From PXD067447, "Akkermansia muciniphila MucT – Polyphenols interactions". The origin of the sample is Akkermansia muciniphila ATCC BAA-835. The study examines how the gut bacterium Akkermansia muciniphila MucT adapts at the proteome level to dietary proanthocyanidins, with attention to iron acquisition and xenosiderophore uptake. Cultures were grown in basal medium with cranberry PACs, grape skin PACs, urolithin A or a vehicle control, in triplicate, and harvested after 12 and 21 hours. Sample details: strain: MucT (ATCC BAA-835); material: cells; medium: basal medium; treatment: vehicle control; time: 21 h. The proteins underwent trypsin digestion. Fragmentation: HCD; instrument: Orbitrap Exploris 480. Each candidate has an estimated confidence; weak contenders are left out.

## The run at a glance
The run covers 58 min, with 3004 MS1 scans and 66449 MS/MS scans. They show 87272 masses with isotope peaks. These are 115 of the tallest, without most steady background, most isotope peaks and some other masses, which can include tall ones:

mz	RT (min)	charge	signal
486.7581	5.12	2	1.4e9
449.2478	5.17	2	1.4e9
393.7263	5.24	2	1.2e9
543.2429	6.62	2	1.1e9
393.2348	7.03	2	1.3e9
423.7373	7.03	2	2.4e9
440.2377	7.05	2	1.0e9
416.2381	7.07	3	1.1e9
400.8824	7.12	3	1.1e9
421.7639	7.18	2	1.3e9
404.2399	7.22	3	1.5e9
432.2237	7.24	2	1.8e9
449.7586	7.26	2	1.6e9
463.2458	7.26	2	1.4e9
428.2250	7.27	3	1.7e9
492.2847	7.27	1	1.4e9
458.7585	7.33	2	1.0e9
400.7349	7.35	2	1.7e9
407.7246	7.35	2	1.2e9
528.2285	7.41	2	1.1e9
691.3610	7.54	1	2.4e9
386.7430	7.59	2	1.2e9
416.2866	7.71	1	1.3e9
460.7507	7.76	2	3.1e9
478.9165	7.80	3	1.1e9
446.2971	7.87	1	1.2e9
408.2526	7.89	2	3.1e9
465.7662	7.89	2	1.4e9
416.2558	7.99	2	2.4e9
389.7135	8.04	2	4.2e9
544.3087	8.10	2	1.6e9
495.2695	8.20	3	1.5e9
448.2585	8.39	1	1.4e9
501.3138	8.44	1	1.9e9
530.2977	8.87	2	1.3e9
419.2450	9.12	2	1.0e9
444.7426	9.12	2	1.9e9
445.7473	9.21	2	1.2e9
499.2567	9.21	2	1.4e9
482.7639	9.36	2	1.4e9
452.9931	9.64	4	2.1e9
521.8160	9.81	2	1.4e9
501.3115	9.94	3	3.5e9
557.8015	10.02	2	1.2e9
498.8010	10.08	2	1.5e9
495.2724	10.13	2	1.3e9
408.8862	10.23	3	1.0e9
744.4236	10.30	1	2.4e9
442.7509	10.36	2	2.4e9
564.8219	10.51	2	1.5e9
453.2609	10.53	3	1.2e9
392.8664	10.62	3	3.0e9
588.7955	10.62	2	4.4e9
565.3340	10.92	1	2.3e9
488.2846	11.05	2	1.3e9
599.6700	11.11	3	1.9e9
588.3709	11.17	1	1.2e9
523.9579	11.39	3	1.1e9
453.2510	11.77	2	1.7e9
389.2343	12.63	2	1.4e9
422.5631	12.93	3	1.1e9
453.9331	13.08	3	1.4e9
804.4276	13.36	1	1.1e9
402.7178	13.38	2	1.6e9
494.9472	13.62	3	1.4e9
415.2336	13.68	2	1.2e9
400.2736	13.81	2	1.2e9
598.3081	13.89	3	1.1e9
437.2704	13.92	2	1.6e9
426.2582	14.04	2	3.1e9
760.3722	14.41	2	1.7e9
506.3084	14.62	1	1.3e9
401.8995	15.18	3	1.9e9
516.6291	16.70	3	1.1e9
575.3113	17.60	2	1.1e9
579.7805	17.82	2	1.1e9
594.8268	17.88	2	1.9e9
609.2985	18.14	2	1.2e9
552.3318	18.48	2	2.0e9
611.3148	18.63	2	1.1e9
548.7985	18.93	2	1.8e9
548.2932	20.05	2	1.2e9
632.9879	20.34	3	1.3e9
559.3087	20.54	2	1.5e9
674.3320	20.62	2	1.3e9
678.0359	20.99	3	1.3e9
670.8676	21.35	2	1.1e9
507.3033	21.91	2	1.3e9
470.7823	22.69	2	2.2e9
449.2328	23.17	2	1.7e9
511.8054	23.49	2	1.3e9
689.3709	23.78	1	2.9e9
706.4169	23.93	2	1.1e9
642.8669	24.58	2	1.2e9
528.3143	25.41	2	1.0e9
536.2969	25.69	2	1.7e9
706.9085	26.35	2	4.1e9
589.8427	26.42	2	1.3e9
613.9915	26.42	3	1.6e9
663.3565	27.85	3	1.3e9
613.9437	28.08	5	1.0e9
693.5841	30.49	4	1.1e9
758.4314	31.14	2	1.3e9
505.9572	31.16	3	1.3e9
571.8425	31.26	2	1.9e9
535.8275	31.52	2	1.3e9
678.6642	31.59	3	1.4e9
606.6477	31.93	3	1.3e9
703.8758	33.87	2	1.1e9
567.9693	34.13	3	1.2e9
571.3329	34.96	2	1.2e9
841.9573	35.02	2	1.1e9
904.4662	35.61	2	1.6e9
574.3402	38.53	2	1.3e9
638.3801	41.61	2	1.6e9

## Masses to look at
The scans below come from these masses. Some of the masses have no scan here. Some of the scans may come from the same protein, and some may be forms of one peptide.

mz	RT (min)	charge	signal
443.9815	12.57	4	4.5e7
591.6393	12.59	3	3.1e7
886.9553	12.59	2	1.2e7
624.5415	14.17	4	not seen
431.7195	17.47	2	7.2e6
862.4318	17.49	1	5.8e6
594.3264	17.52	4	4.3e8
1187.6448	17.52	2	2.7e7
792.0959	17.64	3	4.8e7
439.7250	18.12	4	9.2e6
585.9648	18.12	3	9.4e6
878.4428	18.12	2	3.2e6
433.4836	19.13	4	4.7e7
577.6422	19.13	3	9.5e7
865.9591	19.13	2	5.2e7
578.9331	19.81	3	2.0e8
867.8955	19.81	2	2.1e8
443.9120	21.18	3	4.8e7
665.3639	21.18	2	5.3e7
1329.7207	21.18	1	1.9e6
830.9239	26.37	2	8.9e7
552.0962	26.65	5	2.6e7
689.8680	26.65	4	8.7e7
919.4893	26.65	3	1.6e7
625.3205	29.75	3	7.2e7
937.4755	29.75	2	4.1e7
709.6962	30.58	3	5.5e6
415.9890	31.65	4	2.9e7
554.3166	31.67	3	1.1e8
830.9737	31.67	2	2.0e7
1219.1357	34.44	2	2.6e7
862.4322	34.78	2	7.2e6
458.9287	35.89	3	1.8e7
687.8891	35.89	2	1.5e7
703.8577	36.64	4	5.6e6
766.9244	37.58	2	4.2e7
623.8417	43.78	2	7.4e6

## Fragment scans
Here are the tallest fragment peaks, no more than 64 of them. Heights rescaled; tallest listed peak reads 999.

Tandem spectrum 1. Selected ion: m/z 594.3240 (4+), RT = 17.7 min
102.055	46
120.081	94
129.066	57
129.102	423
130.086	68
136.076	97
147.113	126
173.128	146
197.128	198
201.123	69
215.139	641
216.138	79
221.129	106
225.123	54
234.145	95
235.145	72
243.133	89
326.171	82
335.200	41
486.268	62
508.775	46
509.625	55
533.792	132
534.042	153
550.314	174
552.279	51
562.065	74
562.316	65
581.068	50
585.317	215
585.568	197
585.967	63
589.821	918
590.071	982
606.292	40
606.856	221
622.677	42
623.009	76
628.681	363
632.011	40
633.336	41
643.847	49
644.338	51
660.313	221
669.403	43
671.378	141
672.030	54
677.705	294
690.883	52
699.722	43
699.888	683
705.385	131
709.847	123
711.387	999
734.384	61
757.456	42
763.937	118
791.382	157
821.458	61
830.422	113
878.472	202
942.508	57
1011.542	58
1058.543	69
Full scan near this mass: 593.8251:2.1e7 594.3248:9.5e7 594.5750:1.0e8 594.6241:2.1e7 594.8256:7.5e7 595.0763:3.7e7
Peaks accounted for: 102.055 (a(1)); 120.081 (immonium F); 129.066 (internal GA); 129.102 (y(1)-H2O); 130.086 (y(1)-NH3); 147.113 (y(1)); 215.139 (a(2)); 225.123 (b(2)-H2O); 234.145 (y(2)); 243.133 (b(2)); 326.171 (b(8)+++); 486.268 (internal KNDK); 509.625 (y(15)+++); 533.792 (y(20)++++); 534.042 (y(20)++++ isotope); 550.314 (y(11)++); 562.065 (y(21)++++); 562.316 (y(21)++++ isotope); 589.821 (prec-H2O++++); 590.071 (prec-NH3++++); 606.856 (y(12)++); 628.681 (y(18)+++); 671.378 (y(13)++); 677.705 (y(19)+++); 690.883 (y(14)-H2O++); 699.888 (y(14)++); 711.387 (y(20)+++); 763.937 (y(15)++); 821.458 (b(14)++); 878.472 (y(17)++)
Peptide: EITFKNDKGEIIRPQAATGASK
Reliability: tentative, 55%
Alternatives: EITFKNDKGEIIRPQAAAGTSK [speculative, 35%]

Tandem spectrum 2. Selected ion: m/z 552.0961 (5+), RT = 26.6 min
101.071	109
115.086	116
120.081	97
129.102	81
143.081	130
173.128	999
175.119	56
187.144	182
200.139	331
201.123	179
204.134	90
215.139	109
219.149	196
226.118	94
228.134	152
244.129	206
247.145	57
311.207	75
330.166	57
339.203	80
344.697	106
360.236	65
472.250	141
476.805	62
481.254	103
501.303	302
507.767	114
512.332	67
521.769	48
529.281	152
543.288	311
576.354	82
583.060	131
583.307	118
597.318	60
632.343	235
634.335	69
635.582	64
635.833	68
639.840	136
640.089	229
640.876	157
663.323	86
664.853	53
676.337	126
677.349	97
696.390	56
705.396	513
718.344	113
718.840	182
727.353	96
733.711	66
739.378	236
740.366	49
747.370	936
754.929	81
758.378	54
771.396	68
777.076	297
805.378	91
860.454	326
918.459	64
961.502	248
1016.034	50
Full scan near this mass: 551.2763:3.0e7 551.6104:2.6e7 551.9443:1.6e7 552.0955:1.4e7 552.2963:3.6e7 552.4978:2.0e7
Peaks accounted for: 101.071 (immonium Q); 120.081 (immonium F); 173.128 (a(2)); 175.119 (y(1)); 201.123 (b(2)); 226.118 (y(7)+++); 360.236 (y(3)); 597.318 (y(11)++); 634.335 (y(17)+++); 676.337 (y(7)); 677.349 (y(18)+++); 739.378 (y(19)+++); 777.076 (y(20)+++); 805.378 (y(8)); 918.459 (y(9))
Peptide: TVNILWEKQSNHLFKLEGSGDGKR
Reliability: good, 90%
Source protein: Glycoside hydrolase family 2 sugar binding (Amuc_0290, B2UMS6)
Another precursor seems to contribute: AATLDMPSLGK, charge 2, m/z 552.29; its peaks: 143.081 (b(2)); 204.134 (y(2)); 244.129 (b(3)); 501.303 (y(5)); 632.343 (y(6)); 747.370 (y(7)); 860.454 (y(8)); 961.502 (y(9))

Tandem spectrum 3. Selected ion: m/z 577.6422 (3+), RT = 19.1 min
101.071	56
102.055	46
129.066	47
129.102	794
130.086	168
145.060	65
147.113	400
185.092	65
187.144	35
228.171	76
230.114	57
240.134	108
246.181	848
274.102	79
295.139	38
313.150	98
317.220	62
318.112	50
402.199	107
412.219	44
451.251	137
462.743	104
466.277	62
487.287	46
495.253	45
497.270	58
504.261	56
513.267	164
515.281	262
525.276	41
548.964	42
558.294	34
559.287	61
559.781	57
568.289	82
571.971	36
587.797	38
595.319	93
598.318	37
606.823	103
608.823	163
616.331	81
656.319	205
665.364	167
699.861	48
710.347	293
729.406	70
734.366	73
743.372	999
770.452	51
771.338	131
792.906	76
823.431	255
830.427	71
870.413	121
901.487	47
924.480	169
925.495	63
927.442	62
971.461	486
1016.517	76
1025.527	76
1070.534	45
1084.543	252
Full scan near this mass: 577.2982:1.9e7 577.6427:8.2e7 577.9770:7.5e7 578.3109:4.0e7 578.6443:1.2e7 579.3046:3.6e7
Peaks accounted for: 102.055 (immonium E); 129.102 (y(1)-H2O); 130.086 (y(1)-NH3); 145.060 (b(2)); 147.113 (y(1)); 228.171 (y(2)-H2O); 246.181 (y(2)); 274.102 (b(3)); 402.199 (b(4)); 451.251 (y(8)++); 487.287 (a(5)); 497.270 (b(5)-H2O); 515.281 (b(5)); 558.294 (y(10)++); 571.971 (prec-NH3+++); 587.797 (b(11)++); 598.318 (b(6)-H2O); 608.823 (y(11)++); 616.331 (b(6)); 665.364 (y(12)++); 729.406 (y(13)++); 734.366 (b(14)-H2O++); 743.372 (b(14)++); 770.452 (y(7)); 792.906 (b(15)++); 830.427 (b(8)); 901.487 (y(8)); 1016.517 (y(9))
Peptide: SGEKITVDMGRPVDVK
Reliability: firm, 99%
Source protein: Glycoside hydrolase family 2 sugar binding (Amuc_0290, B2UMS6)

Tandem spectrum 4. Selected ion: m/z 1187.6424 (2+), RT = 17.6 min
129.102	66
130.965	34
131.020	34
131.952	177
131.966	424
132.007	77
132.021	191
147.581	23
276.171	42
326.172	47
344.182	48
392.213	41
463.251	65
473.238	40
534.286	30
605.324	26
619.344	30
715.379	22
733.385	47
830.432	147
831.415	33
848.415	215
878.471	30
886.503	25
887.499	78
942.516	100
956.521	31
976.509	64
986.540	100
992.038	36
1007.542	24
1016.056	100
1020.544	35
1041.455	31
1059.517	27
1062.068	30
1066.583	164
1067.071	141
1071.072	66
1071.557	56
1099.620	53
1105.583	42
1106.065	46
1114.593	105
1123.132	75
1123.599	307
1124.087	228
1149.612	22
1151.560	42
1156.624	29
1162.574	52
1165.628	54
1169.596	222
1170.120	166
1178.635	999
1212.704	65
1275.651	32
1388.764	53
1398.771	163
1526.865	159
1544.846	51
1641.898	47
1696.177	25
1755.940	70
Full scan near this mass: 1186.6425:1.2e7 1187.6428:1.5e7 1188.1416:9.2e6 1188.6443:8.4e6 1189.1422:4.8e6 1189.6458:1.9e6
Peaks accounted for: 129.102 (y(1)-H2O); 276.171 (internal FK); 326.172 (b(3)-H2O); 344.182 (b(3)); 392.213 (y(4)); 463.251 (y(5)); 473.238 (b(4)-H2O); 534.286 (y(6)); 605.324 (y(7)); 619.344 (b(5)); 715.379 (b(6)-H2O); 733.385 (b(6)); 830.432 (y(9)); 848.415 (b(7)); 878.471 (y(17)++); 942.516 (y(18)++); 956.521 (b(17)++); 976.509 (b(8)); 986.540 (y(10)); 992.038 (b(18)++); 1007.542 (y(19)-NH3++); 1016.056 (y(19)++); 1020.544 (b(19)++); 1062.068 (b(20)-H2O++); 1066.583 (y(20)++); 1071.072 (b(20)++); 1099.620 (y(11)); 1105.583 (b(21)-H2O++); 1106.065 (b(21)-NH3++); 1114.593 (b(21)++); 1123.132 (y(21)++); 1162.574 (b(10)); 1178.635 (prec-H2O++); 1212.704 (y(12)); 1275.651 (b(11)); 1398.771 (y(14)); 1526.865 (y(15)); 1544.846 (b(13)); 1641.898 (b(14)); 1755.940 (y(17))
Peptide: EITFKNDKGEIIRPQAAAGTSK
Reliability: firm, 99%
Source protein: Glycoside hydrolase family 2 sugar binding (Amuc_0290, B2UMS6)

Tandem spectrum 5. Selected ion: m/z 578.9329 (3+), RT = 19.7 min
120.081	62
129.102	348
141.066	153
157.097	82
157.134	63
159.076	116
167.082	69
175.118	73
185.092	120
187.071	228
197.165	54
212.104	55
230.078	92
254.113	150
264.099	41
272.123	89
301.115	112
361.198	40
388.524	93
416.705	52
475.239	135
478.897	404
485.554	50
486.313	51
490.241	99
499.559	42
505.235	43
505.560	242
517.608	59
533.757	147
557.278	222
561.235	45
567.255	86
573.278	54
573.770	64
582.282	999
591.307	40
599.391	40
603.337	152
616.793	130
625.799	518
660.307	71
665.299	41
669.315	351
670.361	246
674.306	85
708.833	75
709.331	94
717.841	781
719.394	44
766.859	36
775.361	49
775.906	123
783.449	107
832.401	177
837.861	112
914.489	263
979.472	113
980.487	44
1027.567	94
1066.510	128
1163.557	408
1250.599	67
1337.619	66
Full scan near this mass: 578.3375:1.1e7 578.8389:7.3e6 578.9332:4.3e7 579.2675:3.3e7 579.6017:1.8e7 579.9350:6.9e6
Peaks accounted for: 120.081 (immonium F); 157.097 (internal PS-CO); 159.076 (a(2)); 167.082 (internal PS-H2O); 175.118 (y(1)); 185.092 (internal PS); 187.071 (b(2)); 212.104 (internal NP); 230.078 (internal DN); 254.113 (internal PSS-H2O); 272.123 (internal PSS); 301.115 (b(3)); 361.198 (y(2)); 416.705 (y(6)++); 475.239 (y(3)); 478.897 (y(12)+++); 490.241 (y(7)++); 533.757 (y(8)++); 573.278 (y(9)-H2O++); 573.770 (y(9)-NH3++); 582.282 (y(9)++); 603.337 (y(4)); 616.793 (y(10)-H2O++); 625.799 (y(10)++); 660.307 (y(11)-H2O++); 669.315 (y(11)++); 708.833 (y(12)-H2O++); 709.331 (y(12)-NH3++); 717.841 (y(12)++); 832.401 (y(6)); 979.472 (y(7)); 1066.510 (y(8)); 1163.557 (y(9)); 1250.599 (y(10)); 1337.619 (y(11))
Peptide: ADNPSSPSFNDKNWR
Reliability: firm, 99%
Source protein: Glycoside hydrolase family 2 sugar binding (Amuc_0290, B2UMS6)
Another precursor seems to contribute: KIMILGGGPNR, charge 2, m/z 578.34; its peaks: 486.313 (b(4)); 557.278 (y(6)); 599.391 (b(5)); 670.361 (y(7)); 783.449 (y(8)); 914.489 (y(9)); 1027.567 (y(10))

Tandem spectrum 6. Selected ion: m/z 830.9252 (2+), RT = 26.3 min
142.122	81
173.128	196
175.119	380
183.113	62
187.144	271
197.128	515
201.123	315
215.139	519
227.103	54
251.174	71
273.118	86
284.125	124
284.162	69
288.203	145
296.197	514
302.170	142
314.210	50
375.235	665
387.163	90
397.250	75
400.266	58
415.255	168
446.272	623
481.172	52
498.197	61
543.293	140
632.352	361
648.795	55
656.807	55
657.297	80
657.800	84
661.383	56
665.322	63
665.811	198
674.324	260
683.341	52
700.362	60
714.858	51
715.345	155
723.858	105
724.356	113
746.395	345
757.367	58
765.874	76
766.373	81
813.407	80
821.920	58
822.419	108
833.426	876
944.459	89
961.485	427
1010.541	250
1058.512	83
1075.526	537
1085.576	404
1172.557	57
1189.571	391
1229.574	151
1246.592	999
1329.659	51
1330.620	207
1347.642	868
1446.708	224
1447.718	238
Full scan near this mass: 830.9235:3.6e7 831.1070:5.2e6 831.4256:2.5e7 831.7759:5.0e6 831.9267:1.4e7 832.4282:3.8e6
Peaks accounted for: 173.128 (internal TV-CO); 175.119 (y(1)); 183.113 (internal TV-H2O); 187.144 (a(2)); 197.128 (b(2)-H2O); 201.123 (internal TV); 215.139 (b(2)); 273.118 (internal TGN); 284.162 (internal TVT-H2O); 288.203 (y(2)); 296.197 (b(3)-H2O); 302.170 (internal TVT); 314.210 (b(3)); 375.235 (y(3)); 387.163 (internal TGNN); 415.255 (b(4)); 446.272 (y(4)); 632.352 (y(5)); 665.322 (y(12)-H2O++); 665.811 (y(12)-NH3++); 674.324 (y(12)++); 683.341 (b(7)-NH3); 700.362 (b(7)); 714.858 (y(13)-H2O++); 715.345 (y(13)-NH3++); 723.858 (y(13)++); 724.356 (y(13)++ isotope); 746.395 (y(6)); 765.874 (y(14)-NH3++); 766.373 (y(14)-NH3++ isotope); 821.920 (prec-H2O++); 822.419 (prec-H2O++ isotope); 833.426 (y(7)); 944.459 (y(8)-NH3); 961.485 (y(8)); 1075.526 (y(9)); 1189.571 (y(10)); 1229.574 (y(11)-NH3); 1246.592 (y(11)); 1330.620 (y(12)-NH3); 1347.642 (y(12)); 1446.708 (y(13)); 1447.718 (y(13) isotope)
Peptide: ITVTGNNQSNWASIR
Reliability: firm, 99%
Source protein: Glycoside hydrolase family 2 sugar binding (Amuc_0290, B2UMS6)

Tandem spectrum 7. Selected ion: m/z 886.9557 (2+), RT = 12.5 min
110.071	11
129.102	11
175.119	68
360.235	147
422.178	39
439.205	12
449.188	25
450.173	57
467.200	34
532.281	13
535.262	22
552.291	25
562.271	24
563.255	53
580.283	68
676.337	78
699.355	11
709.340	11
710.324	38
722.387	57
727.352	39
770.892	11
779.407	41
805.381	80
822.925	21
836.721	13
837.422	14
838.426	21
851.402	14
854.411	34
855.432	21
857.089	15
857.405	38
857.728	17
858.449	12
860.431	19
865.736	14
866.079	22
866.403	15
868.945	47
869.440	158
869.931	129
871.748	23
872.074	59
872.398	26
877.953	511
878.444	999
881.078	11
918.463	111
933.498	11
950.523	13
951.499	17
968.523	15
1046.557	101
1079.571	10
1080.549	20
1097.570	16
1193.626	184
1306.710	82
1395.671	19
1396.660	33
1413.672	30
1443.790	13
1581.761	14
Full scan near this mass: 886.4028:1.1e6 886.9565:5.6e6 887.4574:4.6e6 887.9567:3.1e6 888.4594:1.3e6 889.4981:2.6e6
Compared with scan 2, the neutral mass is about 983.55 Da lighter. The peaks in common include scan 2's y(1), y(3), y(7), y(8) and y(9).
Peaks accounted for: 110.071 (immonium H); 175.119 (y(1)); 360.235 (y(3)); 439.205 (a(4)); 449.188 (b(4)-H2O); 450.173 (b(4)-NH3); 467.200 (b(4)); 532.281 (y(5)); 552.291 (a(5)); 562.271 (b(5)-H2O); 563.255 (b(5)-NH3); 580.283 (b(5)); 676.337 (y(7)); 699.355 (a(6)); 709.340 (b(6)-H2O); 710.324 (b(6)-NH3); 722.387 (y(13)++); 727.352 (b(6)); 770.892 (y(14)-NH3++); 779.407 (y(14)++); 805.381 (y(8)); 822.925 (y(15)++); 838.426 (b(7)-NH3); 877.953 (prec-H2O++); 878.444 (prec-NH3++); 918.463 (y(9)); 950.523 (b(8)-H2O); 951.499 (b(8)-NH3); 968.523 (b(8)); 1046.557 (y(10)); 1079.571 (b(9)-H2O); 1080.549 (b(9)-NH3); 1097.570 (b(9)); 1193.626 (y(11)); 1306.710 (y(12)); 1395.671 (b(13)-H2O); 1396.660 (b(13)-NH3); 1413.672 (b(13)); 1581.761 (b(15)-NH3)
Peptide: QSNHLFKLEGSGDGKR
Reliability: firm, 99%
Source protein: Glycoside hydrolase family 2 sugar binding (Amuc_0290, B2UMS6)

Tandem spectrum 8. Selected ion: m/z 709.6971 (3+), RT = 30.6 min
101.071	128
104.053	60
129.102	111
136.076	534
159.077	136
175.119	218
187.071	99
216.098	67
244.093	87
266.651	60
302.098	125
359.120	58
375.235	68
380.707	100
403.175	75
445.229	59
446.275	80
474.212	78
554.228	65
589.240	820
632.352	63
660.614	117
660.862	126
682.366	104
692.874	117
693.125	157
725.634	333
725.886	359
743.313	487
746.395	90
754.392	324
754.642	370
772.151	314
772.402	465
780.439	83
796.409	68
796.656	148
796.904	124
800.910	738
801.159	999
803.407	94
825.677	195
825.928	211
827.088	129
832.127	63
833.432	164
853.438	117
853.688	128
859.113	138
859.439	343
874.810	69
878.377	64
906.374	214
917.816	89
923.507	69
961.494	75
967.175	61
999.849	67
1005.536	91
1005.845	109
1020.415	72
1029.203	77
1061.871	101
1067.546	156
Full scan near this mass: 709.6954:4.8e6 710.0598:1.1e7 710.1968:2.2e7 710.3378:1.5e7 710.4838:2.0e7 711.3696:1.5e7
Compared with scan 6, this peptide measures about 466.23 Da heavier. The peaks in common include that scan's y(1), y(3), y(4), y(5), y(6), y(7) and y(8). Shifted by that mass: scan 6's b(3) to 780.439 (b(6) here).
Peaks accounted for: 101.071 (immonium Q); 136.076 (immonium Y); 175.119 (y(1)); 375.235 (y(3)); 446.275 (y(4)); 632.352 (y(5)); 746.395 (y(6)); 780.439 (b(6)); 833.432 (y(7)); 961.494 (y(8))
Peptide: YFRITVTGNNQSNWASIR
Reliability: good, 90%
Source protein: Glycoside hydrolase family 2 sugar binding (Amuc_0290, B2UMS6)

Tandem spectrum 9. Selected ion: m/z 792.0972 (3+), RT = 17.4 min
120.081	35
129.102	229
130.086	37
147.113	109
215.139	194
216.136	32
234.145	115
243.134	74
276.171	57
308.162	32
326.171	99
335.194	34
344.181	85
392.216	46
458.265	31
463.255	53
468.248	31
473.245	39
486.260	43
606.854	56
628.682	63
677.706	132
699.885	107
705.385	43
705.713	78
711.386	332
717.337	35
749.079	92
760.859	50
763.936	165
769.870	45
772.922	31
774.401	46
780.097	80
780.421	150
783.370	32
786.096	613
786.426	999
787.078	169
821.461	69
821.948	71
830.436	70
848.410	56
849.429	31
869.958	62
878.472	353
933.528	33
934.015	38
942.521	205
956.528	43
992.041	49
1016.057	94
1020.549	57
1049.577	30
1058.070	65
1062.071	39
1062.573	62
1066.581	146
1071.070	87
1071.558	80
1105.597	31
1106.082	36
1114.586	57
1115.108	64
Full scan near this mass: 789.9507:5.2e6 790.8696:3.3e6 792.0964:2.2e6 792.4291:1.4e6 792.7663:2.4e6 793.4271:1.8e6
Same neutral mass as scan 4, in a different charge state and at about the same time. Shared peaks include scan 4's b(21)++, y(4), y(5), y(9), y(17)++, y(18)++, y(19)++ and y(20)++.
Peaks accounted for: 120.081 (immonium F); 129.102 (y(1)-H2O); 130.086 (y(1)-NH3); 147.113 (y(1)); 215.139 (a(2)); 216.136 (y(2)-H2O); 234.145 (y(2)); 243.134 (b(2)); 276.171 (internal FK); 326.171 (b(3)-H2O); 335.194 (y(3)); 344.181 (b(3)); 392.216 (y(4)); 463.255 (y(5)); 473.245 (b(4)-H2O); 606.854 (y(12)++); 677.706 (y(19)+++); 699.885 (y(14)++); 711.386 (y(20)+++); 749.079 (y(21)+++); 763.936 (y(15)++); 772.922 (b(13)++); 786.096 (prec-H2O+++); 786.426 (prec-NH3+++); 821.461 (b(14)++); 830.436 (y(9)); 848.410 (b(7)); 869.958 (y(17)-NH3++); 878.472 (y(17)++); 933.528 (y(18)-H2O++); 934.015 (y(18)-NH3++); 942.521 (y(18)++); 956.528 (b(17)++); 992.041 (b(18)++); 1016.057 (y(19)++); 1020.549 (b(19)++); 1058.070 (y(20)-NH3++); 1062.071 (b(20)-H2O++); 1062.573 (b(20)-NH3++); 1066.581 (y(20)++); 1071.070 (b(20)++); 1105.597 (b(21)-H2O++); 1106.082 (b(21)-NH3++); 1114.586 (b(21)++)
Peptide: EITFKNDKGEIIRPQAAAGTSK
Reliability: firm, 99%
Source protein: Glycoside hydrolase family 2 sugar binding (Amuc_0290, B2UMS6)

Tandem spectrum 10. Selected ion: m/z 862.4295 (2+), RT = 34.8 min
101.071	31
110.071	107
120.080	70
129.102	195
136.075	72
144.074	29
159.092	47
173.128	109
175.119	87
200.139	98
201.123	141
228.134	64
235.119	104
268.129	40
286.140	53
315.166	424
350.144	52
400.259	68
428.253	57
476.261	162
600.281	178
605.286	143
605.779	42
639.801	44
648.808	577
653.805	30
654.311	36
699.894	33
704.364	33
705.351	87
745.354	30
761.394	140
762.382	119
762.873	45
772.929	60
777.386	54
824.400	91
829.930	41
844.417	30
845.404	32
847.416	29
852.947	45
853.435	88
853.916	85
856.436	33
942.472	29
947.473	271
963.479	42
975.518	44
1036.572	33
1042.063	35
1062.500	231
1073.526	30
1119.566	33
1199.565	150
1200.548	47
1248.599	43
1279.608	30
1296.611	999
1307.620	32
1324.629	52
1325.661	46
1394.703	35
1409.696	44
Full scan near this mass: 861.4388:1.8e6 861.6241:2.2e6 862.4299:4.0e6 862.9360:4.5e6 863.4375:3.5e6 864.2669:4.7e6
Peaks accounted for: 110.071 (immonium H); 120.080 (immonium F); 159.092 (immonium W); 173.128 (a(2)); 175.119 (y(1)); 200.139 (internal LN-CO); 201.123 (b(2)); 228.134 (internal LN); 235.119 (internal PH); 268.129 (internal GVE-H2O); 286.140 (internal GVE); 315.166 (b(3)); 350.144 (internal PHD); 428.253 (b(4)); 476.261 (y(4)); 600.281 (y(10)++); 639.801 (y(11)-H2O++); 648.808 (y(11)++); 705.351 (y(12)++); 761.394 (y(7)); 777.386 (b(7)); 853.916 (prec-NH3++); 947.473 (y(8)); 1062.500 (y(9)); 1119.566 (b(10)); 1199.565 (y(10)); 1248.599 (b(11)); 1296.611 (y(11)); 1409.696 (y(12))
Peptide: SLNLPHDWGVEGPFR
Reliability: firm, 99%
Source protein: Glycoside hydrolase family 2 sugar binding (Amuc_0290, B2UMS6)

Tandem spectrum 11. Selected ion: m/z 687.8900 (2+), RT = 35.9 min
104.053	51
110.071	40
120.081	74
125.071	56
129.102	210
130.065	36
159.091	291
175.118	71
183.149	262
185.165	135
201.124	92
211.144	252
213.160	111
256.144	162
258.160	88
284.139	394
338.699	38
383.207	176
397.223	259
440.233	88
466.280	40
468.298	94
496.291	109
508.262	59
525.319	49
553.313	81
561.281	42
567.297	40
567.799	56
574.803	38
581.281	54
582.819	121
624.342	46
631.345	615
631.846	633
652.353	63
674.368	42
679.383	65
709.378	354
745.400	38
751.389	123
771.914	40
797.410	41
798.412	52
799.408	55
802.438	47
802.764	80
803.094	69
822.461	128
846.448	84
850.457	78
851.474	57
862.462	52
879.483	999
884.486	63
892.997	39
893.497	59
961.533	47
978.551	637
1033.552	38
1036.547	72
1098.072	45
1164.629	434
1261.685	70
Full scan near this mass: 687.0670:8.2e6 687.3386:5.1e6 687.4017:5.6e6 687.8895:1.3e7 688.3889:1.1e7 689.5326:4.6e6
Peaks accounted for: 129.102 (y(1)-H2O); 159.091 (immonium W); 183.149 (a(2)); 211.144 (b(2)); 256.144 (internal PW-CO); 284.139 (internal PW); 383.207 (internal PWV); 397.223 (b(3)); 466.280 (y(3)); 468.298 (a(4)); 496.291 (b(4)); 525.319 (a(5)); 553.313 (b(5)); 582.819 (y(9)++); 631.345 (y(10)++); 631.846 (y(10)++ isotope); 652.353 (y(4)); 709.378 (y(5)); 822.461 (y(6)); 862.462 (y(7)-NH3); 879.483 (y(7)); 961.533 (y(8)-NH3); 978.551 (y(8)); 1164.629 (y(9)); 1261.685 (y(10))
Peptide: LPWVGIGWYRK
Reliability: firm, 99%
Source protein: Glycoside hydrolase family 2 sugar binding (Amuc_0290, B2UMS6)

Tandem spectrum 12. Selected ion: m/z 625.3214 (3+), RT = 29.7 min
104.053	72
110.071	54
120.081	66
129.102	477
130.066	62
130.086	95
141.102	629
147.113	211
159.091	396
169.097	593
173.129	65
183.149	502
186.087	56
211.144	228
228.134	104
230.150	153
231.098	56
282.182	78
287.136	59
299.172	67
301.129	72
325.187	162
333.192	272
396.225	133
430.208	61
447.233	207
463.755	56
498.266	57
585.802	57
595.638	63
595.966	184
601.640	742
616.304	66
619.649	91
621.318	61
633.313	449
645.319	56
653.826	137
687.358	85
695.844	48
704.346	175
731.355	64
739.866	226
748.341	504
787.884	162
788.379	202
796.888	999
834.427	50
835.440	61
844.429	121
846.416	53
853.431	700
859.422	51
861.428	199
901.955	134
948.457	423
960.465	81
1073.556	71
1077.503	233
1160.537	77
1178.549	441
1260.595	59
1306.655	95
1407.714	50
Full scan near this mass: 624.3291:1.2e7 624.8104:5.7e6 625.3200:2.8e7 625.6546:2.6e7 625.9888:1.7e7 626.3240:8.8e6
Peaks accounted for: 129.102 (y(1)-H2O); 130.086 (y(1)-NH3); 141.102 (a(2)); 147.113 (y(1)); 159.091 (immonium W); 169.097 (b(2)); 183.149 (internal PL-CO); 186.087 (internal NA); 211.144 (internal PL); 228.134 (internal LN); 230.150 (internal TK); 231.098 (internal TE); 282.182 (b(3)); 287.136 (internal NAT); 299.172 (internal LNA); 301.129 (internal WN); 325.187 (internal PLN); 333.192 (y(2)); 396.225 (b(4)); 430.208 (y(3)-NH3); 447.233 (y(3)); 463.755 (b(9)++); 498.266 (b(10)-H2O++); 601.640 (y(15)+++); 619.649 (prec-NH3+++); 621.318 (b(12)++); 633.313 (y(4)); 645.319 (y(10)-NH3++); 653.826 (y(10)++); 695.844 (y(11)-NH3++); 704.346 (y(11)++); 731.355 (y(12)-NH3++); 739.866 (y(12)++); 748.341 (y(5)); 787.884 (y(13)-H2O++); 788.379 (y(13)-NH3++); 796.888 (y(13)++); 844.429 (y(14)-H2O++); 853.431 (y(14)++); 861.428 (y(6)); 901.955 (y(15)++); 948.457 (y(7)); 1077.503 (y(8)); 1160.537 (y(9)-H2O); 1178.549 (y(9)); 1306.655 (y(10))
Peptide: APLNATKTESLDWNWK
Reliability: firm, 99%
Source protein: Glycoside hydrolase family 2 sugar binding (Amuc_0290, B2UMS6)

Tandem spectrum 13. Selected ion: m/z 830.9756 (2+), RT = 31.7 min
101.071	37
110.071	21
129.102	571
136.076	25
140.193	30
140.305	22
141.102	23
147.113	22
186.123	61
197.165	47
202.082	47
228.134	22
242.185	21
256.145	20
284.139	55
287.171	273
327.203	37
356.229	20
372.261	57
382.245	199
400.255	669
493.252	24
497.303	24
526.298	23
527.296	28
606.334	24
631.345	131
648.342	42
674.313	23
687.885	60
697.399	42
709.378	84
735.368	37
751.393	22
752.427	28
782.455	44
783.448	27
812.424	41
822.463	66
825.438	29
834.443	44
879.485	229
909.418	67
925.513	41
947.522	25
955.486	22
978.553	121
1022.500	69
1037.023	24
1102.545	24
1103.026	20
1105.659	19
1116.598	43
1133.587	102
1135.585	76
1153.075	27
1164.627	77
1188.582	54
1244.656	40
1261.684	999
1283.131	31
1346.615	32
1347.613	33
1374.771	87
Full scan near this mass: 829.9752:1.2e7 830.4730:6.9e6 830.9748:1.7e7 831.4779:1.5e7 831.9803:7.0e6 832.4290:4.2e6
Compared with scan 11, the neutral mass is about 286.17 Da heavier. The peaks in common include scan 11's y(5), y(6), y(7), y(8), y(9), y(10) and y(10)++. Moved by the same mass: scan 11's b(2) to 497.303 (b(5) here), b(4) to 782.455 (b(7) here).
Peaks accounted for: 129.102 (y(1)-H2O); 136.076 (immonium Y); 147.113 (y(1)); 186.123 (internal GK); 228.134 (internal GIG); 242.185 (internal KL); 256.145 (internal PW-CO); 284.139 (internal PW); 287.171 (b(3)); 327.203 (internal VGIG); 372.261 (a(4)); 382.245 (b(4)-H2O); 400.255 (b(4)); 497.303 (b(5)); 631.345 (y(10)++); 687.885 (y(11)++); 709.378 (y(5)); 782.455 (b(7)); 822.463 (y(6)); 879.485 (y(7)); 978.553 (y(8)); 1164.627 (y(9)); 1244.656 (y(10)-NH3); 1261.684 (y(10)); 1374.771 (y(11))
Peptide: TGKLPWVGIGWYRK
Reliability: good, 90%
Source protein: Glycoside hydrolase family 2 sugar binding (Amuc_0290, B2UMS6)
Another precursor seems to contribute: KMFEDNKLLGNFKLDGISPAPR, charge 3, m/z 830.78; its peaks: 527.296 (y(5)); 697.399 (y(7)); 812.424 (y(8)); 925.513 (y(9))

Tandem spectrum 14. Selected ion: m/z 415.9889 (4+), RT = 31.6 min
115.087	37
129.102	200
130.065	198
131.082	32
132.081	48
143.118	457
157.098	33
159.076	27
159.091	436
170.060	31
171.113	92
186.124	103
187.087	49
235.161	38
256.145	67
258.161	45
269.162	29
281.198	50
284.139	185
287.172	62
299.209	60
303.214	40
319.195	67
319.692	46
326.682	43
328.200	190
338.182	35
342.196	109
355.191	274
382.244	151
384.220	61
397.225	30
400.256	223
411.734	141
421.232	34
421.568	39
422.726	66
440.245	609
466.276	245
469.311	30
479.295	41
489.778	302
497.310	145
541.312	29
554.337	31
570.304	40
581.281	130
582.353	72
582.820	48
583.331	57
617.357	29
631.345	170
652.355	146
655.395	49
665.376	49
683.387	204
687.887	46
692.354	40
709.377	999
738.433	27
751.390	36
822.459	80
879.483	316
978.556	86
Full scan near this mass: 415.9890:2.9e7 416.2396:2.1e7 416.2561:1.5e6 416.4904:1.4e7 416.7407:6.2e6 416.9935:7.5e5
Same neutral mass as scan 13, at another charge and at about the same time. Shared peaks include scan 13's b(4), b(5), y(5), y(6), y(7), y(8), y(10)++ and y(11)++.
Peaks accounted for: 129.102 (y(1)-H2O); 131.082 (a(2)); 143.118 (internal GI-CO); 157.098 (internal VG); 159.076 (b(2)); 159.091 (immonium W); 171.113 (internal GI); 186.124 (internal GK); 256.145 (internal PW-CO); 269.162 (b(3)-H2O); 284.139 (internal PW); 287.172 (b(3)); 299.209 (internal GKL); 303.214 (y(2)); 326.682 (y(4)++); 342.196 (b(6)++); 355.191 (y(5)++); 382.244 (b(4)-H2O); 397.225 (internal LPW); 400.256 (b(4)); 411.734 (y(6)++); 421.232 (y(10)+++); 421.568 (y(10)+++ isotope); 440.245 (y(7)++); 466.276 (y(3)); 469.311 (a(5)); 479.295 (b(5)-H2O); 489.778 (y(8)++); 497.310 (b(5)); 582.820 (y(9)++); 631.345 (y(10)++); 652.355 (y(4)); 655.395 (a(6)); 665.376 (b(6)-H2O); 683.387 (b(6)); 687.887 (y(11)++); 692.354 (y(5)-NH3); 709.377 (y(5)); 822.459 (y(6)); 879.483 (y(7)); 978.556 (y(8))
Peptide: TGKLPWVGIGWYRK
Reliability: firm, 99%
Source protein: Glycoside hydrolase family 2 sugar binding (Amuc_0290, B2UMS6)

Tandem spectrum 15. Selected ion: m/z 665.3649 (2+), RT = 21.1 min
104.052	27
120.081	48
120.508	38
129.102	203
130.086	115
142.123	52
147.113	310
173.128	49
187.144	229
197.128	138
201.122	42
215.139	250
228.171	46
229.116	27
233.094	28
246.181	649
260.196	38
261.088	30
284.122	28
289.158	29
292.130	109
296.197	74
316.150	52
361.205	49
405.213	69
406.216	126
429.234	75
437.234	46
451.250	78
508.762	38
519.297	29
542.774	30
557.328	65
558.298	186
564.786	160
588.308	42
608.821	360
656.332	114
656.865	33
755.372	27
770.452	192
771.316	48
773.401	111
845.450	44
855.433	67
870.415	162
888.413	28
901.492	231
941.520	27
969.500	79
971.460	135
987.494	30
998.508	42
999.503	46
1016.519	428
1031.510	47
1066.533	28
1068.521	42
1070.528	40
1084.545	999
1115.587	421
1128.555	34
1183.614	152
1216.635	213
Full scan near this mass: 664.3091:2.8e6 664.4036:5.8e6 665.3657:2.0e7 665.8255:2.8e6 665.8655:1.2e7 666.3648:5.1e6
Compared with scan 3, the neutral mass is about 401.19 Da lighter. Recurring here: that scan's y(1), y(2), y(7), y(8), y(8)++, y(9), y(10)++ and y(11)++. Moved by the same mass, divided by the ion's charge: scan 3's b(6) to 215.139 (b(2) here), b(8) to 429.234 (b(4) here), b(14)++ to 542.774 (b(10)++ here).
Peaks accounted for: 104.052 (immonium M); 129.102 (y(1)-H2O); 130.086 (y(1)-NH3); 147.113 (y(1)); 173.128 (internal TV-CO); 187.144 (a(2)); 197.128 (b(2)-H2O); 201.122 (internal TV); 215.139 (b(2)); 228.171 (y(2)-H2O); 246.181 (y(2)); 296.197 (b(3)-H2O); 316.150 (internal TVD); 361.205 (y(3)); 429.234 (b(4)); 451.250 (y(8)++); 508.762 (y(9)++); 542.774 (b(10)++); 557.328 (y(5)); 558.298 (y(10)++); 608.821 (y(11)++); 770.452 (y(7)); 773.401 (b(7)); 901.492 (y(8)); 998.508 (y(9)-H2O); 999.503 (y(9)-H2O isotope); 1016.519 (y(9)); 1066.533 (b(10)-H2O); 1084.545 (b(10)); 1115.587 (y(10)); 1183.614 (b(11)); 1216.635 (y(11))
Peptide: ITVDMGRPVDVK
Reliability: firm, 99%
Source protein: Glycoside hydrolase family 2 sugar binding (Amuc_0290, B2UMS6)

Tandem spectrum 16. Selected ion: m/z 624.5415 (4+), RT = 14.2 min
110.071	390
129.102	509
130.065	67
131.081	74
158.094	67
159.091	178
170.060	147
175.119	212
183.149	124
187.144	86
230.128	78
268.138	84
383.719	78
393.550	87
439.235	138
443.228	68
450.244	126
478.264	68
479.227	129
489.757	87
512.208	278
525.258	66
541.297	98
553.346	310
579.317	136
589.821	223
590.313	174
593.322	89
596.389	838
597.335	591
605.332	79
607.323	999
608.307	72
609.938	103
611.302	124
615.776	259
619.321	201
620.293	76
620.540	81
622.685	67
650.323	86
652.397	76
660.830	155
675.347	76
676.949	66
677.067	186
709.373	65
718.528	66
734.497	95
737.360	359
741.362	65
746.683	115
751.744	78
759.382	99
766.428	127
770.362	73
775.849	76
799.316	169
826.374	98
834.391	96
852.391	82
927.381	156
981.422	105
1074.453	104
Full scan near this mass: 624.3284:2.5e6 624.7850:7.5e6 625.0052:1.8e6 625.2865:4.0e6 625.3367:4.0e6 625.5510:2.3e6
Peaks accounted for: 129.102 (y(1)-H2O); 131.081 (y(2)++); 159.091 (immonium W); 230.128 (a(2)); 525.258 (y(9)++); 590.313 (y(5)); 620.293 (prec-NH3++++); 620.540 (prec-NH3++++ isotope); 746.683 (y(20)+++); 770.362 (y(21)+++); 775.849 (y(14)++); 826.374 (y(15)++)
Peptide: WATIEDKTSGQNDSKEDTVENK
Reliability: good, 90%
Source protein: Glycoside hydrolase family 2 sugar binding (Amuc_0290, B2UMS6)

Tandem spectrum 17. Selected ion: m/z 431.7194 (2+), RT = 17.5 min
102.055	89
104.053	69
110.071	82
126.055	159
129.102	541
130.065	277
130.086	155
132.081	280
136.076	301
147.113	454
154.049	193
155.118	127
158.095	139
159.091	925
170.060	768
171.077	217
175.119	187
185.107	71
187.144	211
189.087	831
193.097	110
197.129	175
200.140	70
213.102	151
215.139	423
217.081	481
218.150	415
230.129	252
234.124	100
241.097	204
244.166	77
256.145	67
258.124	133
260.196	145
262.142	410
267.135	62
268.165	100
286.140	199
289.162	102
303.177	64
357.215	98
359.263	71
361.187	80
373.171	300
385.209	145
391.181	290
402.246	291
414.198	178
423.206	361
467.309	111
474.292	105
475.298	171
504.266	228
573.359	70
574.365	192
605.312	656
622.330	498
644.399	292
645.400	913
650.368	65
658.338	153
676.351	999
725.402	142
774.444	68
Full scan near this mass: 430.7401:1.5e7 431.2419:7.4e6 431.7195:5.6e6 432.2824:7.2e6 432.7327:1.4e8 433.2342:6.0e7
Peaks accounted for: 102.055 (immonium E); 129.102 (y(1)-H2O); 130.086 (y(1)-NH3); 147.113 (y(1)); 159.091 (immonium W); 230.129 (a(2)); 258.124 (b(2)); 262.142 (y(2)); 373.171 (y(3)-H2O); 391.181 (y(3)); 423.206 (prec-NH3++); 504.266 (y(4)); 605.312 (y(5)); 658.338 (y(6)-H2O); 676.351 (y(6))
Peptide: WATIEDK
Reliability: firm, 99%
Source protein: Glycoside hydrolase family 2 sugar binding (Amuc_0290, B2UMS6)
Another precursor seems to contribute: SEAVDVLK, charge 2, m/z 430.74; its peaks: 217.081 (b(2)); 260.196 (y(2)); 359.263 (y(3)); 474.292 (y(4)); 573.359 (y(5)); 644.399 (y(6))

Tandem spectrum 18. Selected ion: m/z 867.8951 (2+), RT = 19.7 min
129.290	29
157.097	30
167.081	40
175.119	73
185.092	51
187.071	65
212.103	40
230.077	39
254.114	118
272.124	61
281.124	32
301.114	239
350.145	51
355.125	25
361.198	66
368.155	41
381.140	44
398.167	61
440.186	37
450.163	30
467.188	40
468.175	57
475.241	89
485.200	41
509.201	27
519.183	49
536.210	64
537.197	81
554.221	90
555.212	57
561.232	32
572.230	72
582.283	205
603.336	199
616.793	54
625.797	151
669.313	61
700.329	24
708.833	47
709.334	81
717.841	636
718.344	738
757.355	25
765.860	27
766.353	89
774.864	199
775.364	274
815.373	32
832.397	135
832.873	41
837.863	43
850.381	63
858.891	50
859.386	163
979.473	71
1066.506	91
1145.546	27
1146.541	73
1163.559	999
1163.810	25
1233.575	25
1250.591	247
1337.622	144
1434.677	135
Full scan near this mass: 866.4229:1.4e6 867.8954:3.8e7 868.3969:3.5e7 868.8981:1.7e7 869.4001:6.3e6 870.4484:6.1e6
Same neutral mass as scan 5, in a different charge state and at about the same time. Recurring here: that scan's y(8), y(9), y(9)++, y(10), y(10)++, y(11), y(11)++ and y(12)++.
Peaks accounted for: 157.097 (internal PS-CO); 167.081 (internal PS-H2O); 175.119 (y(1)); 185.092 (internal PS); 187.071 (b(2)); 212.103 (internal NP); 230.077 (internal DN); 254.114 (internal PSS-H2O); 272.124 (internal PSS); 301.114 (b(3)); 361.198 (y(2)); 381.140 (b(4)-NH3); 398.167 (b(4)); 467.188 (b(5)-H2O); 468.175 (b(5)-NH3); 475.241 (y(3)); 485.200 (b(5)); 554.221 (b(6)-H2O); 561.232 (internal PSFND); 572.230 (b(6)); 582.283 (y(9)++); 603.336 (y(4)); 616.793 (y(10)-H2O++); 625.797 (y(10)++); 669.313 (y(11)++); 708.833 (y(12)-H2O++); 709.334 (y(12)-NH3++); 717.841 (y(12)++); 718.344 (y(12)++ isotope); 765.860 (y(13)-H2O++); 766.353 (y(13)-NH3++); 774.864 (y(13)++); 775.364 (y(13)++ isotope); 815.373 (y(6)-NH3); 858.891 (prec-H2O++); 859.386 (prec-NH3++); 979.473 (y(7)); 1066.506 (y(8)); 1145.546 (y(9)-H2O); 1146.541 (y(9)-NH3); 1163.559 (y(9)); 1233.575 (y(10)-NH3); 1250.591 (y(10)); 1337.622 (y(11)); 1434.677 (y(12))
Peptide: ADNPSSPSFNDKNWR
Reliability: firm, 99%
Source protein: Glycoside hydrolase family 2 sugar binding (Amuc_0290, B2UMS6)

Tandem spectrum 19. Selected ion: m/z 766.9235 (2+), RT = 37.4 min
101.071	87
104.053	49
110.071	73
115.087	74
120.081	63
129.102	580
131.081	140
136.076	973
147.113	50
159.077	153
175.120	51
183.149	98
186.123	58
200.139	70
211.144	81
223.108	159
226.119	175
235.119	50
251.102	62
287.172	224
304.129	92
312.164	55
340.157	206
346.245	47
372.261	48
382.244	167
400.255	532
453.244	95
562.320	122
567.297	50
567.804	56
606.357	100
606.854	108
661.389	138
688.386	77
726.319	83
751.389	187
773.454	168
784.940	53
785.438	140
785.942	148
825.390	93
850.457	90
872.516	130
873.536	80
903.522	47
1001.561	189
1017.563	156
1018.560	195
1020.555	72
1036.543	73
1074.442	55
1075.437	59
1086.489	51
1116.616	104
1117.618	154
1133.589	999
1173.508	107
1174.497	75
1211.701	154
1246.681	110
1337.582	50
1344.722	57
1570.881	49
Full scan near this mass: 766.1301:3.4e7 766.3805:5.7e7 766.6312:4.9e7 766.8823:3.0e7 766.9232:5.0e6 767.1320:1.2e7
Against scan 14, this peptide measures about 128.09 Da lighter. The peaks in common include scan 14's b(2), b(3) and b(4). Shifted by that mass, divided by the ion's charge: scan 14's y(2) to 175.120 (y(1) here), y(7) to 751.389 (y(6) here), y(8) to 850.457 (y(7) here), y(10)++ to 567.297 (y(9)++ here).
Peaks accounted for: 131.081 (a(2)); 136.076 (immonium Y); 159.077 (b(2)); 175.120 (y(1)); 183.149 (internal LP-CO); 186.123 (internal GK); 211.144 (internal LP); 287.172 (b(3)); 372.261 (a(4)); 382.244 (b(4)-H2O); 400.255 (b(4)); 567.297 (y(9)++); 567.804 (y(9)++ isotope); 751.389 (y(6)); 850.457 (y(7)); 1036.543 (y(8)); 1133.589 (y(9)); 1246.681 (y(10))
Peptide: TGKLPWVGIGWYR
Reliability: firm, 99%
Source protein: Glycoside hydrolase family 2 sugar binding (Amuc_0290, B2UMS6)
Another precursor seems to contribute: ASYSMEPSHFEQVPQNLVDQIVSEKAK, charge 4, m/z 766.13; its peaks: 147.113 (y(1)); 346.245 (y(3)); 562.320 (y(5)); 661.389 (y(6)); 1017.563 (y(9))

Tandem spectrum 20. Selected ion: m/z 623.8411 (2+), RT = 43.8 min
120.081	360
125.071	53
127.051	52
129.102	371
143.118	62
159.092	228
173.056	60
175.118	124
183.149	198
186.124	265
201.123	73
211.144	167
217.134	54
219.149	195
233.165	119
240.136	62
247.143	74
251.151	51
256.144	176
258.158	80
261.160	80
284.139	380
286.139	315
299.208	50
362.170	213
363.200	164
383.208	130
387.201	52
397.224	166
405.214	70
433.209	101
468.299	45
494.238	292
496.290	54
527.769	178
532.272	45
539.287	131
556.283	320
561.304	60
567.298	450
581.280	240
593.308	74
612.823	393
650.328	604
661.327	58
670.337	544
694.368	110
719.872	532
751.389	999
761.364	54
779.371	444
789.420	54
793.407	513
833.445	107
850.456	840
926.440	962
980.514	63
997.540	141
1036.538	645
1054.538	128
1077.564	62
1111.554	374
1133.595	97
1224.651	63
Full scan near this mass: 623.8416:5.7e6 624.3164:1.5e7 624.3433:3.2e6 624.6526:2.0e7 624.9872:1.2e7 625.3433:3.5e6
Against scan 11, this peptide measures about 128.10 Da lighter. Shared peaks include that scan's b(2), b(3) and b(4). Moved by the same mass: that scan's y(5) to 581.280 (y(4) here), y(6) to 694.368 (y(5) here), y(7) to 751.389 (y(6) here), y(8) to 850.456 (y(7) here), y(9) to 1036.538 (y(8) here).
Peaks accounted for: 159.092 (immonium W); 175.118 (y(1)); 183.149 (a(2)); 211.144 (b(2)); 383.208 (internal PWV); 397.224 (b(3)); 468.299 (a(4)); 496.290 (b(4)); 567.298 (y(9)++); 581.280 (y(4)); 694.368 (y(5)); 751.389 (y(6)); 850.456 (y(7)); 1036.538 (y(8)); 1133.595 (y(9))
Peptide: LPWVGIGWYR
Reliability: firm, 99%
Source protein: Glycoside hydrolase family 2 sugar binding (Amuc_0290, B2UMS6)
Another precursor seems to contribute: GDIFVDLGKFEGVMTSR, charge 3, m/z 624.32; its peaks: 173.056 (b(2)); 286.139 (b(3)); 363.200 (y(3)); 433.209 (b(4)); 494.238 (y(4)); 593.308 (y(5)); 650.328 (y(6)); 779.371 (y(7)); 926.440 (y(8)); 1054.538 (y(9)); 1111.554 (y(10))

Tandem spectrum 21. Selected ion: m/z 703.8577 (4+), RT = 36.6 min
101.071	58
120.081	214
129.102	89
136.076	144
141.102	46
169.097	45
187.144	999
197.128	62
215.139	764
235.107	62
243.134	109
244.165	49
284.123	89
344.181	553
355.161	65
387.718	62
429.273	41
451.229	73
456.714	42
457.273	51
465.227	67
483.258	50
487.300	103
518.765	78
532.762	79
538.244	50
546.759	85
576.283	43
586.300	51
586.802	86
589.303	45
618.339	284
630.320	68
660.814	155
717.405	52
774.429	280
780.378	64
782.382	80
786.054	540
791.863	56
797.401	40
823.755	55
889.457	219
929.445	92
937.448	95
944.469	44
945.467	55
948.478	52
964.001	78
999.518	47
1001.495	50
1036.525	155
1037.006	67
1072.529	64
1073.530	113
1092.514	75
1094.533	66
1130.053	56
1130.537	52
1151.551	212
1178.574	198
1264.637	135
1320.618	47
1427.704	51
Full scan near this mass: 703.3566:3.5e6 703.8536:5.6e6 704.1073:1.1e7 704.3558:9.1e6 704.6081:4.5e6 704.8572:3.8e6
Peaks accounted for: 101.071 (immonium Q); 120.081 (immonium F); 129.102 (y(1)-H2O); 136.076 (immonium Y); 141.102 (internal PA-CO); 169.097 (internal PA); 187.144 (a(2)); 197.128 (b(2)-H2O); 215.139 (b(2)); 243.134 (internal LE); 244.165 (y(2)); 284.123 (internal PAD); 344.181 (b(3)); 355.161 (internal PADA); 387.718 (y(7)++); 483.258 (internal PADAK); 487.300 (y(4)); 518.765 (y(9)++); 576.283 (y(10)++); 618.339 (y(5)); 717.405 (y(6)); 774.429 (y(7)); 786.054 (y(21)+++); 889.457 (y(8)); 937.448 (y(16)++); 1001.495 (y(17)++); 1036.525 (y(9)); 1037.006 (y(18)++); 1094.533 (y(19)++); 1130.053 (y(20)++); 1151.551 (y(10)); 1178.574 (y(21)++); 1264.637 (y(11)); 1427.704 (y(12))
Peptide: TLEIPADAKGNQFYLDFDGVMSRPK
Reliability: firm, 99%
Source protein: Glycoside hydrolase family 2 sugar binding (Amuc_0290, B2UMS6)

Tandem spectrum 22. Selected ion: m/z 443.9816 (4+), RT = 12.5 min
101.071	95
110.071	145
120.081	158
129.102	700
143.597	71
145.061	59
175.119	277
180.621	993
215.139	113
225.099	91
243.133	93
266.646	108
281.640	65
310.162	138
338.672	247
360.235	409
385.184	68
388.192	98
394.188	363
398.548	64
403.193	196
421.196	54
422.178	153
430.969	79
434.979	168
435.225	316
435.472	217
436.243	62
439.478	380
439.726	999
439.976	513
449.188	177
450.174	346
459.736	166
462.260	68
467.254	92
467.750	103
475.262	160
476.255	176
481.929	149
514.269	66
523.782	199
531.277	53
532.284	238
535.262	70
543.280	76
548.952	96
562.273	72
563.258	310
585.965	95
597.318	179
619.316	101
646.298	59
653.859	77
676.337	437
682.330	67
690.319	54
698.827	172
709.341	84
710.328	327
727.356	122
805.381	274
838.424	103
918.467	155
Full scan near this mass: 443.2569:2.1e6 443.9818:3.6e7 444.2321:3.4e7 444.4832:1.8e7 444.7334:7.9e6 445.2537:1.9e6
The same neutral mass as scan 7, in a different charge state and at about the same time. Recurring here: that scan's b(6), y(1), y(3), y(5), y(7), y(8) and y(9).
Peaks accounted for: 101.071 (a(1)); 110.071 (immonium H); 120.081 (immonium F); 143.597 (y(2)-NH3++); 145.061 (internal GS); 175.119 (y(1)); 180.621 (y(3)++); 215.139 (internal LE-CO); 225.099 (b(4)-H2O++); 243.133 (internal LE); 266.646 (y(5)++); 281.640 (b(5)-H2O++); 310.162 (y(6)++); 338.672 (y(7)++); 360.235 (y(3)); 394.188 (y(8)-H2O++); 398.548 (y(11)+++); 403.193 (y(8)++); 436.243 (y(12)+++); 439.478 (prec-H2O++++); 439.726 (prec-NH3++++); 439.976 (prec-NH3++++ isotope); 449.188 (b(4)-H2O); 450.174 (b(4)-NH3); 459.736 (y(9)++); 475.262 (y(4)); 476.255 (b(8)-NH3++); 481.929 (y(13)+++); 514.269 (y(5)-H2O); 523.782 (y(10)++); 532.284 (y(5)); 548.952 (y(15)+++); 562.273 (b(5)-H2O); 563.258 (b(5)-NH3); 597.318 (y(11)++); 619.316 (y(6)); 653.859 (y(12)++); 676.337 (y(7)); 698.827 (b(13)-NH3++); 709.341 (b(6)-H2O); 710.328 (b(6)-NH3); 727.356 (b(6)); 805.381 (y(8)); 838.424 (b(7)-NH3); 918.467 (y(9))
Peptide: QSNHLFKLEGSGDGKR
Reliability: firm, 99%
Source protein: Glycoside hydrolase family 2 sugar binding (Amuc_0290, B2UMS6)

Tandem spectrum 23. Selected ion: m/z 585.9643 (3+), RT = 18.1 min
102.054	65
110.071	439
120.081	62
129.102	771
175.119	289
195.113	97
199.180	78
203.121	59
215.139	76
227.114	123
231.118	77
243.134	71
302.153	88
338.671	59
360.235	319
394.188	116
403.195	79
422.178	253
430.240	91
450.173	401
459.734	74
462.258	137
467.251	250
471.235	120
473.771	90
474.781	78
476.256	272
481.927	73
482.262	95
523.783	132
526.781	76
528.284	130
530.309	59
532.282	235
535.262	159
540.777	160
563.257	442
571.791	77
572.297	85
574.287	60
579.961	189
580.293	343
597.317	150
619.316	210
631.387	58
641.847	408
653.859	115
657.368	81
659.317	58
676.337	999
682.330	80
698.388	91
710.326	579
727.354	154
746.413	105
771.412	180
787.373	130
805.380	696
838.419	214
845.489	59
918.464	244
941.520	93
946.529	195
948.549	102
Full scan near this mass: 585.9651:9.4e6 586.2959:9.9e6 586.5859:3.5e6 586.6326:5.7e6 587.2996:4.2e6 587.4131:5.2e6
Relative to scan 7, this peptide measures about 17.03 Da lighter. The peaks in common include scan 7's y(1), y(3), y(5), y(7), y(8) and y(9). Shifted by that mass: that scan's b(4) to 450.173, b(5) to 563.257, b(6) to 710.326.
Peaks accounted for: 102.054 (immonium E); 110.071 (immonium H); 120.081 (immonium F); 175.119 (y(1)); 215.139 (internal LE-CO); 243.134 (internal LE); 338.671 (y(7)++); 360.235 (y(3)); 394.188 (y(8)-H2O++); 403.195 (y(8)++); 422.178 (a(4)); 450.173 (b(4)); 459.734 (y(9)++); 467.251 (b(8)-H2O++); 476.256 (b(8)++); 481.927 (y(13)+++); 482.262 (y(13)+++ isotope); 523.783 (y(10)++); 532.282 (y(5)); 535.262 (a(5)); 540.777 (b(9)++); 563.257 (b(5)); 579.961 (prec-H2O+++); 580.293 (prec-NH3+++); 597.317 (y(11)++); 619.316 (y(6)); 653.859 (y(12)++); 659.317 (y(7)-NH3); 676.337 (y(7)); 682.330 (a(6)); 710.326 (b(6)); 787.373 (y(8)-H2O); 805.380 (y(8)); 838.419 (b(7)); 918.464 (y(9))
Peptide: (-17.03)-QSNHLFKLEGSGDGKR
Reliability: firm, 99%
Source protein: Glycoside hydrolase family 2 sugar binding (Amuc_0290, B2UMS6)

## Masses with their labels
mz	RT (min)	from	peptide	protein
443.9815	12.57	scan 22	QSNHLFKLEGSGDGKR	Glycoside hydrolase family 2 sugar binding (B2UMS6)
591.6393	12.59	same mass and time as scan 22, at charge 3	QSNHLFKLEGSGDGKR	Glycoside hydrolase family 2 sugar binding (B2UMS6)
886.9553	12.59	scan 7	QSNHLFKLEGSGDGKR	Glycoside hydrolase family 2 sugar binding (B2UMS6)
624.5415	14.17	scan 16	WATIEDKTSGQNDSKEDTVENK	Glycoside hydrolase family 2 sugar binding (B2UMS6)
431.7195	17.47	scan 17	WATIEDK	Glycoside hydrolase family 2 sugar binding (B2UMS6)
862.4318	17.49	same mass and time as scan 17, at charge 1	WATIEDK	Glycoside hydrolase family 2 sugar binding (B2UMS6)
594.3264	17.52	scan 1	EITFKNDKGEIIRPQAATGASK (uncertain)	-
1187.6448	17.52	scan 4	EITFKNDKGEIIRPQAAAGTSK	Glycoside hydrolase family 2 sugar binding (B2UMS6)
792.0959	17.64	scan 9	EITFKNDKGEIIRPQAAAGTSK	Glycoside hydrolase family 2 sugar binding (B2UMS6)
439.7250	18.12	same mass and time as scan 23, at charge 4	(-17.03)-QSNHLFKLEGSGDGKR	Glycoside hydrolase family 2 sugar binding (B2UMS6)
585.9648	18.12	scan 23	(-17.03)-QSNHLFKLEGSGDGKR	Glycoside hydrolase family 2 sugar binding (B2UMS6)
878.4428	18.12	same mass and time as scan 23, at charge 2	(-17.03)-QSNHLFKLEGSGDGKR	Glycoside hydrolase family 2 sugar binding (B2UMS6)
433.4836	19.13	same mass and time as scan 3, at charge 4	SGEKITVDMGRPVDVK	Glycoside hydrolase family 2 sugar binding (B2UMS6)
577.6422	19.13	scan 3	SGEKITVDMGRPVDVK	Glycoside hydrolase family 2 sugar binding (B2UMS6)
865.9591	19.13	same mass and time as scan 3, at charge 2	SGEKITVDMGRPVDVK	Glycoside hydrolase family 2 sugar binding (B2UMS6)
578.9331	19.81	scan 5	ADNPSSPSFNDKNWR	Glycoside hydrolase family 2 sugar binding (B2UMS6)
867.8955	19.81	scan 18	ADNPSSPSFNDKNWR	Glycoside hydrolase family 2 sugar binding (B2UMS6)
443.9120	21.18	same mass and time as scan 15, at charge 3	ITVDMGRPVDVK	Glycoside hydrolase family 2 sugar binding (B2UMS6)
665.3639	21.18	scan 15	ITVDMGRPVDVK	Glycoside hydrolase family 2 sugar binding (B2UMS6)
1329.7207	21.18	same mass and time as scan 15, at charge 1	ITVDMGRPVDVK	Glycoside hydrolase family 2 sugar binding (B2UMS6)
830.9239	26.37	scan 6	ITVTGNNQSNWASIR	Glycoside hydrolase family 2 sugar binding (B2UMS6)
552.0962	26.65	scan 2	TVNILWEKQSNHLFKLEGSGDGKR	Glycoside hydrolase family 2 sugar binding (B2UMS6)
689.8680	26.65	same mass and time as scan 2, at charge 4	TVNILWEKQSNHLFKLEGSGDGKR	Glycoside hydrolase family 2 sugar binding (B2UMS6)
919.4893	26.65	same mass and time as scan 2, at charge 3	TVNILWEKQSNHLFKLEGSGDGKR	Glycoside hydrolase family 2 sugar binding (B2UMS6)
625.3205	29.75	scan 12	APLNATKTESLDWNWK	Glycoside hydrolase family 2 sugar binding (B2UMS6)
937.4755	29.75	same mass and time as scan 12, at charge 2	APLNATKTESLDWNWK	Glycoside hydrolase family 2 sugar binding (B2UMS6)
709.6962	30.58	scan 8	YFRITVTGNNQSNWASIR	Glycoside hydrolase family 2 sugar binding (B2UMS6)
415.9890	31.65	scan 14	TGKLPWVGIGWYRK	Glycoside hydrolase family 2 sugar binding (B2UMS6)
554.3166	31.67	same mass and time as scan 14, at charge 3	TGKLPWVGIGWYRK	Glycoside hydrolase family 2 sugar binding (B2UMS6)
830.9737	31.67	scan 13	TGKLPWVGIGWYRK	Glycoside hydrolase family 2 sugar binding (B2UMS6)
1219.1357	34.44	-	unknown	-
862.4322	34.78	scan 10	SLNLPHDWGVEGPFR	Glycoside hydrolase family 2 sugar binding (B2UMS6)
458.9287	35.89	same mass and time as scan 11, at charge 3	LPWVGIGWYRK	Glycoside hydrolase family 2 sugar binding (B2UMS6)
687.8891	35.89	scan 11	LPWVGIGWYRK	Glycoside hydrolase family 2 sugar binding (B2UMS6)
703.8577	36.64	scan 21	TLEIPADAKGNQFYLDFDGVMSRPK	Glycoside hydrolase family 2 sugar binding (B2UMS6)
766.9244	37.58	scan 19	TGKLPWVGIGWYR	Glycoside hydrolase family 2 sugar binding (B2UMS6)
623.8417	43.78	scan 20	LPWVGIGWYR	Glycoside hydrolase family 2 sugar binding (B2UMS6)

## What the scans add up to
- Scans 2, 3, 4, 5, 6, 7, 8, 9, 10, 11, 12, 13, 14, 15, 16, 17, 18, 19, 20, 21, 22 and 23: 17 peptides of Glycoside hydrolase family 2 sugar binding (Amuc_0290, B2UMS6). These scans cover residues 23-38, 91-152, 158-227 and 234-272 of its 986 residues.